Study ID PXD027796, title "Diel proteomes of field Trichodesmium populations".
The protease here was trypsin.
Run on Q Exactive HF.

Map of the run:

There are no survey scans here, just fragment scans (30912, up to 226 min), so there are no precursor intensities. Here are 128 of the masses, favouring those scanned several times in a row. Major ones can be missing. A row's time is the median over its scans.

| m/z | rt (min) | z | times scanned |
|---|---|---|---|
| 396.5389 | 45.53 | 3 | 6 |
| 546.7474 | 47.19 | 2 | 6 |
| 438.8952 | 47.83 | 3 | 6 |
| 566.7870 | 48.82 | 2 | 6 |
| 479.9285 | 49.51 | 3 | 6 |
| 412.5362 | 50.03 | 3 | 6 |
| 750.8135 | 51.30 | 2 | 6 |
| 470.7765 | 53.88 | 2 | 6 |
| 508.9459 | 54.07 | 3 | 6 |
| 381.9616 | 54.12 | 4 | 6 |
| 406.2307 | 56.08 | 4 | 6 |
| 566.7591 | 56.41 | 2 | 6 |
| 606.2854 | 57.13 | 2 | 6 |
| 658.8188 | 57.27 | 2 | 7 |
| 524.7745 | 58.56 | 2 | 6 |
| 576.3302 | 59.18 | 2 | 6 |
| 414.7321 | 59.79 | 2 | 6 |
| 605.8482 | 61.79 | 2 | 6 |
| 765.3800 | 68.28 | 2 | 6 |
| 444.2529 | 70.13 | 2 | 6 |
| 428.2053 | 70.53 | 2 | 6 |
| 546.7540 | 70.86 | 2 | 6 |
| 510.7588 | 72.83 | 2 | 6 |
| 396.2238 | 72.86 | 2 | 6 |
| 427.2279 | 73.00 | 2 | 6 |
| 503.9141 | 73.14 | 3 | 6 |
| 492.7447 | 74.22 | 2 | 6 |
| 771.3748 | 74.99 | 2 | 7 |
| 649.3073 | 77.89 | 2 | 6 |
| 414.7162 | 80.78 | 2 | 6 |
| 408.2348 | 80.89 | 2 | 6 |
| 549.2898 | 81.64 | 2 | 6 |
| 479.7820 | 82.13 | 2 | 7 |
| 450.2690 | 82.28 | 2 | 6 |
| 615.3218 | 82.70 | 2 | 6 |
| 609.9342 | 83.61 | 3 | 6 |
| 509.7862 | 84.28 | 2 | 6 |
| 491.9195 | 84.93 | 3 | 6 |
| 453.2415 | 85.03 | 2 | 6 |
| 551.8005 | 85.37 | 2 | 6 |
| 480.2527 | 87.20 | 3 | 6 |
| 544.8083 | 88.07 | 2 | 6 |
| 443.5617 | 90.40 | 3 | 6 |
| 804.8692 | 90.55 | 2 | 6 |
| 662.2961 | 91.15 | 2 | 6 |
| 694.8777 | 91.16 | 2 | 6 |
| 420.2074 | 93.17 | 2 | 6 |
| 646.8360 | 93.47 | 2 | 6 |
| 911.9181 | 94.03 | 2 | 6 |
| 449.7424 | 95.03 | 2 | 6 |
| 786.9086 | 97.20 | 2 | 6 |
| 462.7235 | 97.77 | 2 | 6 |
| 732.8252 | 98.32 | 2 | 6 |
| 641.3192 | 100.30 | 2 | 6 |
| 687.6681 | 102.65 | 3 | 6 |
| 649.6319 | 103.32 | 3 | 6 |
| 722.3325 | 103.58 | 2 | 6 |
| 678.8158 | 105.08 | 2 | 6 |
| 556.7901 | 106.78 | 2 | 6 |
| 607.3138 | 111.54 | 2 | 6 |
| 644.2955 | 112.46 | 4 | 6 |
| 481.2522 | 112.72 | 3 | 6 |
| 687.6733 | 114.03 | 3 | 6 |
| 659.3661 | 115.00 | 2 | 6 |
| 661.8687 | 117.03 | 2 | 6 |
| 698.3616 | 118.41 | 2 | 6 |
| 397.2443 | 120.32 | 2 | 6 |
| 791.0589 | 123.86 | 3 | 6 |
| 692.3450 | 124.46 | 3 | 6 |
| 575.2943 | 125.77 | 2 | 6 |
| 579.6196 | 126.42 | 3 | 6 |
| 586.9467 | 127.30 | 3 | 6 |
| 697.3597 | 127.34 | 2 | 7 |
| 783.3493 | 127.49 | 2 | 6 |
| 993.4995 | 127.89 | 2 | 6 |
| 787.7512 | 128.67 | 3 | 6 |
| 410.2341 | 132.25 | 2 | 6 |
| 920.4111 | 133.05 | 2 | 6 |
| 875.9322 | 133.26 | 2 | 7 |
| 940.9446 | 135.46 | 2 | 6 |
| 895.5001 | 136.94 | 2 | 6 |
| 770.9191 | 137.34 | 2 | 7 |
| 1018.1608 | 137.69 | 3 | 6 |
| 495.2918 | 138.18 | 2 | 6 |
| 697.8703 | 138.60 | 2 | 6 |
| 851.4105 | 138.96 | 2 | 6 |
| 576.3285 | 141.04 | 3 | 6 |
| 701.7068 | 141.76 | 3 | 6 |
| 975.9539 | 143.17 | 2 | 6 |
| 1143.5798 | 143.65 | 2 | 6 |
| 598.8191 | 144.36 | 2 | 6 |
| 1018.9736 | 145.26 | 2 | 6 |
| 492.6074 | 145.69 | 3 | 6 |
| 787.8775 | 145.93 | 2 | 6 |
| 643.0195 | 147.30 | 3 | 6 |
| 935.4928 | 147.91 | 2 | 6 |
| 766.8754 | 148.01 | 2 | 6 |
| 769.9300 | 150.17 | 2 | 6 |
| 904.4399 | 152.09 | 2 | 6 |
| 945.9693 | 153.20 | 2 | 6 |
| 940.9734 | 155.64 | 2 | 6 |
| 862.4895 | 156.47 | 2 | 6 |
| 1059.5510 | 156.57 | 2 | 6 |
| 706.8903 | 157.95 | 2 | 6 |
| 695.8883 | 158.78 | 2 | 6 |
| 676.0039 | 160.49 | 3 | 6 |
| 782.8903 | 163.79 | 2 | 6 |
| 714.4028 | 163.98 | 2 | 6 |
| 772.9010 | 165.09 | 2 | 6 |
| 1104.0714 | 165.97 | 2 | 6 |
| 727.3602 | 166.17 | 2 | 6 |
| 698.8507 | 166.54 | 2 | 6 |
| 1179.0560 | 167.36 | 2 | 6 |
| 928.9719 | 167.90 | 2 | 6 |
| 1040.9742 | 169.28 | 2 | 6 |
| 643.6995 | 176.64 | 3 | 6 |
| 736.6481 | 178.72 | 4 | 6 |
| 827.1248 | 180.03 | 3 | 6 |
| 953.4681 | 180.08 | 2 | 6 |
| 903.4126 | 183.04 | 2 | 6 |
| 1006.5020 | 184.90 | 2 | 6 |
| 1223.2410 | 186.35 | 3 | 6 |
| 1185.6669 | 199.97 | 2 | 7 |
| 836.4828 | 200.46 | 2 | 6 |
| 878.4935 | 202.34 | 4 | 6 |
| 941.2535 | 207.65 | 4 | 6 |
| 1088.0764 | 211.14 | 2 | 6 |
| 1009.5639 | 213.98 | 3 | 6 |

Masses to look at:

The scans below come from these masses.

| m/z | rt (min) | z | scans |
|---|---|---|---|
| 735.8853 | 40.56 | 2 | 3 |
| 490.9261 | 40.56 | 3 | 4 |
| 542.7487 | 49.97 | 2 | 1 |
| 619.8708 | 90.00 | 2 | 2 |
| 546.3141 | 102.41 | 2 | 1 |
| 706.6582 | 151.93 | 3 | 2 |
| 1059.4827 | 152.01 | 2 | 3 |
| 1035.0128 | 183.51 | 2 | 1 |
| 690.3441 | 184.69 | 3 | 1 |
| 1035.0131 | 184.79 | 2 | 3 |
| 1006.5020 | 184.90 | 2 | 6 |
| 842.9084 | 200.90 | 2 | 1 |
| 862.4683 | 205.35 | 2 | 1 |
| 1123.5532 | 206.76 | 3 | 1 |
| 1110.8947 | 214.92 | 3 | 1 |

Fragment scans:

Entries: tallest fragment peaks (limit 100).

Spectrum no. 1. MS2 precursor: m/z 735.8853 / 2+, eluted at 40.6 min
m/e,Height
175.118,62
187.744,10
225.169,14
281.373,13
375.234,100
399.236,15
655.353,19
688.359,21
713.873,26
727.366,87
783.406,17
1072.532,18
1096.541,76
Peak annotations: 175.118 is y1 +R, 375.234 is y3 +TV, 688.359 is y6 +PTD, 1072.532 is y10, 399.236 is b3 +RLE, 655.353 is b6 +QGA, 783.406 is b7 +Q, 1096.541 is b10 +PTD, 727.366 is prec-17^2
Shortlist:
1. RLEQGAQPTDTVR | 90%

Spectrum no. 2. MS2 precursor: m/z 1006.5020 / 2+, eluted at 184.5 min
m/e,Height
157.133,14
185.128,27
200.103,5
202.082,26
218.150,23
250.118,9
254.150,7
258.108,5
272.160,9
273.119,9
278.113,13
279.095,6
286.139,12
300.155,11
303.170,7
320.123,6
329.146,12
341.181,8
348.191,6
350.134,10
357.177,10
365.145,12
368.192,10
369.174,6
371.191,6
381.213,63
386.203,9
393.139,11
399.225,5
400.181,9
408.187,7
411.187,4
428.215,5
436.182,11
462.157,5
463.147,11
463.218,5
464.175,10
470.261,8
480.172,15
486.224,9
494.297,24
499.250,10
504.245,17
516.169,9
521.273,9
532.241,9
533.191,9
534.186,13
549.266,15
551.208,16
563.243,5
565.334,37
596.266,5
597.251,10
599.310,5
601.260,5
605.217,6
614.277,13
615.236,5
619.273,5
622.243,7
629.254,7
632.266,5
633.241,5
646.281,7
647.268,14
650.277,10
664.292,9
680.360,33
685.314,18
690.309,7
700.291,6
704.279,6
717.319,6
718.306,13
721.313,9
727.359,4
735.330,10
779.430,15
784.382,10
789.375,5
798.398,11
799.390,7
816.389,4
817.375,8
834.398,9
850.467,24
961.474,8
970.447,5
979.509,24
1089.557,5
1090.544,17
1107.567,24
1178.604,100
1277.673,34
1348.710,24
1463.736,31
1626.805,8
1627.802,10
Peak annotations: 218.150 is y2 +AK, 381.213 is y3 +Y, 494.297 is y4 +I, 565.334 is y5 +A, 680.360 is y6 +D, 779.430 is y7 +V, 850.467 is y8 +A, 979.509 is y9 +E, 1107.567 is y10 +Q, 1178.604 is y11 +A, 1277.673 is y12 +V, 1348.710 is y13 +A, 1463.736 is y14 +D, 1626.805 is y15 +Y, 185.128 is b2 +LA, 272.160 is b3 +S, 386.203 is b4 +N, 549.266 is b5 +Y, 664.292 is b6 +D, 735.330 is b7 +A, 834.398 is b8 +V, 1089.557 is y10-18, 1090.544 is y10-17, 254.150 is b3-18, 368.192 is b4-18, 369.174 is b4-17, 532.241 is b5-17, 646.281 is b6-18, 647.268 is b6-17, 717.319 is b7-18, 718.306 is b7-17, 816.389 is b8-18, 817.375 is b8-17, 157.133 is a2, 521.273 is a5, 200.103 is int. AQ, 202.082 is int. SN, 250.118 is int. NY-28, 258.108 is int. QE, 273.119 is int. ASN, 278.113 is int. NY, 286.139 is int. DAV, 300.155 is int. EAV, 329.146 is int. AQE, 348.191 is int. AIY, 350.134 is int. YDA, 357.177 is int. DAVA, 365.145 is int. SNY, 393.139 is int. NYD, 399.225 is int. VDAI, 400.181 is int. AQEA, 428.215 is int. VAQE, 436.182 is int. ASNY, 463.218 is int. DAIY, 464.175 is int. NYDA, 480.172 is int. SNYD, 1627.802 is y15+i
Shortlist:
1. LASNYDAVAQEAVDAIYAK | 99%

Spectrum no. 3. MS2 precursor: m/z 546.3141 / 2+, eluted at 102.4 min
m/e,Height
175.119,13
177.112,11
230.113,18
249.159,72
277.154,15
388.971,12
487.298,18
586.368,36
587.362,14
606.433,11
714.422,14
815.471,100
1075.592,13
Peak annotations: 175.119 is y1 +R, 487.298 is y4 +LQA, 586.368 is y5 +V, 714.422 is y6 +Q, 815.471 is y7 +T, 277.154 is b2 +YI, 249.159 is a2, 230.113 is int. TQ
Shortlist:
1. YITQVLQAR | 99%

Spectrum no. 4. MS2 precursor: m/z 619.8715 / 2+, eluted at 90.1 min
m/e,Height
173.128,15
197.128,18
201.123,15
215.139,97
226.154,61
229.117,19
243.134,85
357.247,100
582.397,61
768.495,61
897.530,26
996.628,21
Peak annotations: 357.247 is y3 +PLK, 582.397 is y5 +PK, 768.495 is y7 +SV, 897.530 is y8 +E, 996.628 is y9 +V, 243.134 is b2 +EL, 215.139 is a2, 197.128 is int. VP, 201.123 is int. VE-28, 226.154 is int. PK, 229.117 is int. VE
Shortlist:
1. ELVESVPKPLK | 99%

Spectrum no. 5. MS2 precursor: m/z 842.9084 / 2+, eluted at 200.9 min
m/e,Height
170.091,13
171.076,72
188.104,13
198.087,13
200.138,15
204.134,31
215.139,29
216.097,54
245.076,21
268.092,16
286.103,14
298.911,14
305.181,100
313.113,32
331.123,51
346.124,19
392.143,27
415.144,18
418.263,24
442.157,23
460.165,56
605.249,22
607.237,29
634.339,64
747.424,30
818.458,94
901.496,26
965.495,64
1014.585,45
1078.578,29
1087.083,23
Peak annotations: 204.134 is y2 +GK, 305.181 is y3 +T, 418.263 is y4 +L, 634.339 is y6 +SE, 747.424 is y7 +L, 818.458 is y8 +A, 965.495 is y9 +M[+15.9949], 1078.578 is y10 +L, 216.097 is b2 +[+57.0215]-GT, 331.123 is b3 +D, 460.165 is b4 +E, 607.237 is b5 +F, 901.496 is y9-64, 1014.585 is y10-64, 198.087 is b2-18, 313.113 is b3-18, 442.157 is b4-18, 188.104 is a2, 215.139 is int. LT, 245.076 is int. DE, 346.124 is int. TDE, 392.143 is int. DEF
Shortlist:
1. [+57.0215]-GTDEFLM[+15.9949]ALSELTGK | 70%

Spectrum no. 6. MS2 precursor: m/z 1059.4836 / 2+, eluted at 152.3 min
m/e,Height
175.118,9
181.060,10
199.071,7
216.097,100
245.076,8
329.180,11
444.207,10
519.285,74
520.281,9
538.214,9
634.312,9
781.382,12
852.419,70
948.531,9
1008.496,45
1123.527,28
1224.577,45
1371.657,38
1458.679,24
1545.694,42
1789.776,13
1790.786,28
Peak annotations: 175.118 is y1 +R, 519.285 is y5, 634.312 is y6 +D, 781.382 is y7 +F, 852.419 is y8 +A, 1008.496 is y10 +GV, 1123.527 is y11 +D, 1224.577 is y12 +T, 1371.657 is y13 +F, 1458.679 is y14 +S, 1545.694 is y15 +S, 1789.776 is y17 +DE, 216.097 is b2 +SQ, 329.180 is b3 +I, 444.207 is b4 +D, 199.071 is b2-17, 245.076 is int. DE
Shortlist:
1. SQIDESSFTDGVAFDGSSIR | 99%

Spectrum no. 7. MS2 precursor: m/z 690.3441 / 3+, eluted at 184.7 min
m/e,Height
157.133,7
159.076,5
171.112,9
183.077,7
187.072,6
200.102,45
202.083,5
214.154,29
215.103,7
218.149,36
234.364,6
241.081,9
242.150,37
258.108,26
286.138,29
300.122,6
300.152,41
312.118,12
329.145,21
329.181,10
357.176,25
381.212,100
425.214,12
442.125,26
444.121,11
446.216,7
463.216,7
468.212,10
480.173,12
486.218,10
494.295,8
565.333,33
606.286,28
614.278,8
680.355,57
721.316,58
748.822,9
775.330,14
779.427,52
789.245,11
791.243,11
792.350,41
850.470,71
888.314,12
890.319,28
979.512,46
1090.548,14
Against scan 2, the neutral mass is about 57.02 Da heavier. Shared peaks include scan 2's y2, y3, y4, y5, y6, y7, y8 and y9. Moved by the same mass: scan 2's b2 to 242.150, b3 to 329.181, b5 to 606.286, b6 to 721.316, b7 to 792.350.
Peak annotations: 218.149 is y2 +AK, 381.212 is y3 +Y, 494.295 is y4 +I, 565.333 is y5 +A, 680.355 is y6 +D, 779.427 is y7 +V, 850.470 is y8 +A, 979.512 is y9 +E, 171.112 is b1 +[+57.0215]-L, 242.150 is b2 +A, 329.181 is b3 +S, 606.286 is b5 +NY, 721.316 is b6 +D, 792.350 is b7 +A, 1090.548 is y10-17, 425.214 is b4-18, 775.330 is b7-17, 214.154 is a2, 159.076 is int. AS, 187.072 is int. DA, 200.102 is int. AQ, 202.083 is int. SN, 215.103 is int. VD, 258.108 is int. QE, 286.138 is int. DAV, 300.152 is int. EAV, 329.145 is int. AQE, 357.176 is int. DAVA, 463.216 is int. DAIY, 480.173 is int. SNYD
Shortlist:
1. [+57.0215]-LASNYDAVAQEAVDAIYAK | 90%

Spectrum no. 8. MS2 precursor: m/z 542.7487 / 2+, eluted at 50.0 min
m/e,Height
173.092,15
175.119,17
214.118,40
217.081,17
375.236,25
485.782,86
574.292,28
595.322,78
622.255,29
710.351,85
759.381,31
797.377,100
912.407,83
Peak annotations: 175.119 is y1 +R, 375.236 is y3 +SI, 595.322 is y5 +GY, 710.351 is y6 +N[+0.9840], 797.377 is y7 +S, 912.407 is y8 +D, 173.092 is b2 +AT, 217.081 is int. TD
Shortlist:
1. ATDSN[+0.9840]GYSIR | 99%

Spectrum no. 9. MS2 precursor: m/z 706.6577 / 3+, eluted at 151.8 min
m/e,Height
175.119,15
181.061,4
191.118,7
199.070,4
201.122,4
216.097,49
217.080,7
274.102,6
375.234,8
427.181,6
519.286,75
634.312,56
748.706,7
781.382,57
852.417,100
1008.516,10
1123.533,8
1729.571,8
The same neutral mass as scan 6, in a different charge state and at about the same time. Recurring here: that scan's b2, y1, y5, y6, y7, y8, y10 and y11.
Peak annotations: 175.119 is y1 +R, 375.234 is y3 +SI, 519.286 is y5 +GS, 634.312 is y6 +D, 781.382 is y7 +F, 852.417 is y8 +A, 1008.516 is y10 +GV, 1123.533 is y11 +D, 216.097 is b2 +SQ, 199.070 is b2-17, 427.181 is b4-17, 201.122 is int. SI, 217.080 is int. ES, 274.102 is int. TDG
Shortlist:
1. SQIDESSFTDGVAFDGSSIR | 90%

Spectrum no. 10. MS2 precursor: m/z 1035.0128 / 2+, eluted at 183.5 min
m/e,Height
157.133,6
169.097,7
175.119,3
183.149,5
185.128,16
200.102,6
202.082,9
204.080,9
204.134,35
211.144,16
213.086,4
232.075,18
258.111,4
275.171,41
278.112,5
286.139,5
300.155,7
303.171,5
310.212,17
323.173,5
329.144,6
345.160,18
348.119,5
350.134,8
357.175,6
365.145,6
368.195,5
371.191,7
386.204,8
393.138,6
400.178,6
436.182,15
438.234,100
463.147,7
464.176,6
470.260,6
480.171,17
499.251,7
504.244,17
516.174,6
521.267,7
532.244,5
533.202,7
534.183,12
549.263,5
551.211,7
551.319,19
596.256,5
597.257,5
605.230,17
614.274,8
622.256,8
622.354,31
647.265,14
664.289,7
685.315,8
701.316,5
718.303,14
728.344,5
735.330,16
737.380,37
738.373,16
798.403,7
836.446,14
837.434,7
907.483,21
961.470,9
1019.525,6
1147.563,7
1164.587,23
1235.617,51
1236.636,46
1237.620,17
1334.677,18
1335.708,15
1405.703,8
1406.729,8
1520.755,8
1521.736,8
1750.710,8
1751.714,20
Peak annotations: nothing assigned
Shortlist: no confident match

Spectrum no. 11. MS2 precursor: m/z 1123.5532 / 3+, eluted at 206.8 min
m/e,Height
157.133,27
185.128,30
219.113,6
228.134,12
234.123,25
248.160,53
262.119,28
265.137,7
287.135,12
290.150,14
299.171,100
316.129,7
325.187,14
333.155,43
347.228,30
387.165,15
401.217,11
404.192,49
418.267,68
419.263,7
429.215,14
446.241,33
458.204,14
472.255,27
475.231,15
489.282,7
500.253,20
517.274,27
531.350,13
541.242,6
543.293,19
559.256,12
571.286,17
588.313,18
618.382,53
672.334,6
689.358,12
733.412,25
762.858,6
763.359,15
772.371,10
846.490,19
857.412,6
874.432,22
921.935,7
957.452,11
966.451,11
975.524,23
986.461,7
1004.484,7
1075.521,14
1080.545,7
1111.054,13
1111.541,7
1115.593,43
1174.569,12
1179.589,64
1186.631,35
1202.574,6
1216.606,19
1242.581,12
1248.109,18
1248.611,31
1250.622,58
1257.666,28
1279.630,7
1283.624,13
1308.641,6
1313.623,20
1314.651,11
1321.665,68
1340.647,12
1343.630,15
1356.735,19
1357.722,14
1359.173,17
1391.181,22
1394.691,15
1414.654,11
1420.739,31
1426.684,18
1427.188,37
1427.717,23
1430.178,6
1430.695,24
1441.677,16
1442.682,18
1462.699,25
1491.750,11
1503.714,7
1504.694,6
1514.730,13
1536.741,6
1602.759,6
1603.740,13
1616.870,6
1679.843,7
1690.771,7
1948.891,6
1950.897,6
Peak annotations: nothing assigned
Shortlist: unassigned

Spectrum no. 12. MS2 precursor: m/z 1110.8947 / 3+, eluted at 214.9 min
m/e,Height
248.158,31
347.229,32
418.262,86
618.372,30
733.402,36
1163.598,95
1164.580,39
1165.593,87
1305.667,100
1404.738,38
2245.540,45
Peak annotations: 248.158 is y2 +TK, 347.229 is y3 +V, 418.262 is y4 +A, 618.372 is y6 +SI, 733.402 is y7 +D, 1163.598 is y11, 1305.667 is y13 +AA, 1404.738 is y14 +V
Shortlist:
1. ALNFAATNAFQAAQTFSTAVAAGMELDSIAVTK | 90%

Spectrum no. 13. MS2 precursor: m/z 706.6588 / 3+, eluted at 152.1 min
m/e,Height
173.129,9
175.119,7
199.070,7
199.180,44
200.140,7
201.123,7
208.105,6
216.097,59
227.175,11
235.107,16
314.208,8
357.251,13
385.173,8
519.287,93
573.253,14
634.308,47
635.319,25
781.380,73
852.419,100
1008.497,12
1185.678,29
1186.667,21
Same neutral mass as scan 6, in a different charge state and at about the same time. The peaks in common include scan 6's b2, y1, y5, y6, y7, y8 and y10.
Peak annotations: 175.119 is y1 +R, 519.287 is y5, 634.308 is y6 +D, 781.380 is y7 +F, 852.419 is y8 +A, 1008.497 is y10 +GV, 216.097 is b2 +SQ, 573.253 is b5 +IDE, 199.070 is b2-17, 173.129 is int. SI-28, 201.123 is int. SI, 235.107 is int. SF
Shortlist:
1. SQIDESSFTDGVAFDGSSIR | 90%

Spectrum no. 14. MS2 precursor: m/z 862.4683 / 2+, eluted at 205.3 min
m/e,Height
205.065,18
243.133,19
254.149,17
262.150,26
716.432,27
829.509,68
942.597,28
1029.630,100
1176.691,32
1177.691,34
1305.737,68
Peak annotations: 262.150 is y2 +SR, 716.432 is y6, 829.509 is y7 +L, 942.597 is y8 +L, 1029.630 is y9 +S, 1176.691 is y10 +F, 1305.737 is y11 +E, 254.149 is b3-18, 205.065 is int. GM[+15.9949], 243.133 is int. LE, 1177.691 is y10+i
Shortlist:
1. LTGM[+15.9949]EFSLLELLVSR | 99%

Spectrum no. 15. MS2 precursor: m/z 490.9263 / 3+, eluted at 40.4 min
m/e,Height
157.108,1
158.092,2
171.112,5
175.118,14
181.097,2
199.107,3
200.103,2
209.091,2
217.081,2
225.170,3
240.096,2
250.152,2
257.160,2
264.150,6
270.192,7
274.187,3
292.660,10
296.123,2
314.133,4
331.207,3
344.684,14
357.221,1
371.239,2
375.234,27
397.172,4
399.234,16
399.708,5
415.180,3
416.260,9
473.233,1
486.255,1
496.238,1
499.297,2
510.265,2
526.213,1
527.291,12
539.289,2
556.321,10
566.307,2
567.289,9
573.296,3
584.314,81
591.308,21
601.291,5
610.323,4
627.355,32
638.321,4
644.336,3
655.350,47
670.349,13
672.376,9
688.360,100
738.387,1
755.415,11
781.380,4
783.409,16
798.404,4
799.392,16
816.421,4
Same neutral mass as scan 1, at another charge and at about the same time. Shared peaks include that scan's b3, b6, b7, y1, y3 and y6.
Peak annotations: 175.118 is y1 +R, 274.187 is y2 +V, 375.234 is y3 +T, 591.308 is y5 +TD, 688.360 is y6 +P, 344.684 is y6^2, 816.421 is y7 +Q, 601.291 is y11^2, 270.192 is b2 +RL, 399.234 is b3 +E, 527.291 is b4 +Q, 264.150 is b4^2, 584.314 is b5 +G, 292.660 is b5^2, 655.350 is b6 +A, 783.409 is b7 +Q, 157.108 is y1-18, 158.092 is y1-17, 257.160 is y2-17, 357.221 is y3-18, 473.233 is y4-17, 573.296 is y5-18, 670.349 is y6-18, 798.404 is y7-18, 799.392 is y7-17, 399.708 is y7-18^2, 510.265 is b4-17, 566.307 is b5-18, 567.289 is b5-17, 638.321 is b6-17, 371.239 is a3, 499.297 is a4, 556.321 is a5, 627.355 is a6, 755.415 is a7, 171.112 is int. PT-28, 181.097 is int. PT-18, 199.107 is int. PT, 200.103 is int. AQ, 217.081 is int. TD, 296.123 is int. PTD-18, 314.133 is int. PTD, 415.180 is int. PTDT
Shortlist:
1. RLEQGAQPTDTVR | 99%

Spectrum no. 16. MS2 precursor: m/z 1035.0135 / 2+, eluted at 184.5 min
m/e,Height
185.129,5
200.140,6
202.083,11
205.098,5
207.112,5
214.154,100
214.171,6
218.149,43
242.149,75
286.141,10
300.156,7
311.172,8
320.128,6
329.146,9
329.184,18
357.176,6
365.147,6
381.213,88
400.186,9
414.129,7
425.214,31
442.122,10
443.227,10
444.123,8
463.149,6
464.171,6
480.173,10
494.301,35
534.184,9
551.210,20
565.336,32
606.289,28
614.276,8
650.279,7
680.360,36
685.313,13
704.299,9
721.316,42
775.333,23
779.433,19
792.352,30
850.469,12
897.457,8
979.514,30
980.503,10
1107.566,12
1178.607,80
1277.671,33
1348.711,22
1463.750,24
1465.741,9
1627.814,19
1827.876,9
Same neutral mass as scan 7, at another charge and at about the same time. Shared peaks include scan 7's y2, y3, y4, y5, y6, y7, y8 and y9.
Peak annotations: 218.149 is y2 +AK, 381.213 is y3 +Y, 494.301 is y4 +I, 565.336 is y5 +A, 680.360 is y6 +D, 779.433 is y7 +V, 850.469 is y8 +A, 979.514 is y9 +E, 1107.566 is y10 +Q, 1178.607 is y11 +A, 1277.671 is y12 +V, 1348.711 is y13 +A, 1463.750 is y14 +D, 1827.876 is y17 +SNY, 242.149 is b2 +[+57.0215]-LA, 329.184 is b3 +S, 443.227 is b4 +N, 606.289 is b5 +Y, 721.316 is b6 +D, 792.352 is b7 +A, 200.140 is y2-18, 311.172 is b3-18, 425.214 is b4-18, 704.299 is b6-17, 775.333 is b7-17, 214.154 is a2, 185.129 is int. AI, 202.083 is int. SN, 286.141 is int. DAV, 300.156 is int. EAV, 329.146 is int. AQE, 357.176 is int. DAVA, 365.147 is int. SNY, 400.186 is int. AQEA, 480.173 is int. SNYD
Shortlist:
1. [+57.0215]-LASNYDAVAQEAVDAIYAK | 75%

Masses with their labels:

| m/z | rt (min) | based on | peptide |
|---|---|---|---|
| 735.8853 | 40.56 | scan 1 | RLEQGAQPTDTVR |
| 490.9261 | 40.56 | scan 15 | RLEQGAQPTDTVR |
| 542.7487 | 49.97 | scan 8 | ATDSN[+0.9840]GYSIR |
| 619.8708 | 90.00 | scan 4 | ELVESVPKPLK |
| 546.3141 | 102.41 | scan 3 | YITQVLQAR |
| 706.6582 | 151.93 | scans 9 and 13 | SQIDESSFTDGVAFDGSSIR |
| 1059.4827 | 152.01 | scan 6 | SQIDESSFTDGVAFDGSSIR |
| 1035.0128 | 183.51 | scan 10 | unlabelled |
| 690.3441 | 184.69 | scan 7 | [+57.0215]-LASNYDAVAQEAVDAIYAK |
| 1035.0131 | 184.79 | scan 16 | [+57.0215]-LASNYDAVAQEAVDAIYAK (uncertain) |
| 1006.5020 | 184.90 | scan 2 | LASNYDAVAQEAVDAIYAK |
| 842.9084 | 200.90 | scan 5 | [+57.0215]-GTDEFLM[+15.9949]ALSELTGK (uncertain) |
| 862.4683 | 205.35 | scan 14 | LTGM[+15.9949]EFSLLELLVSR |
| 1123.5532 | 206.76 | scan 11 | unlabelled |
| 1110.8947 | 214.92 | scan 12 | ALNFAATNAFQAAQTFSTAVAAGMELDSIAVTK |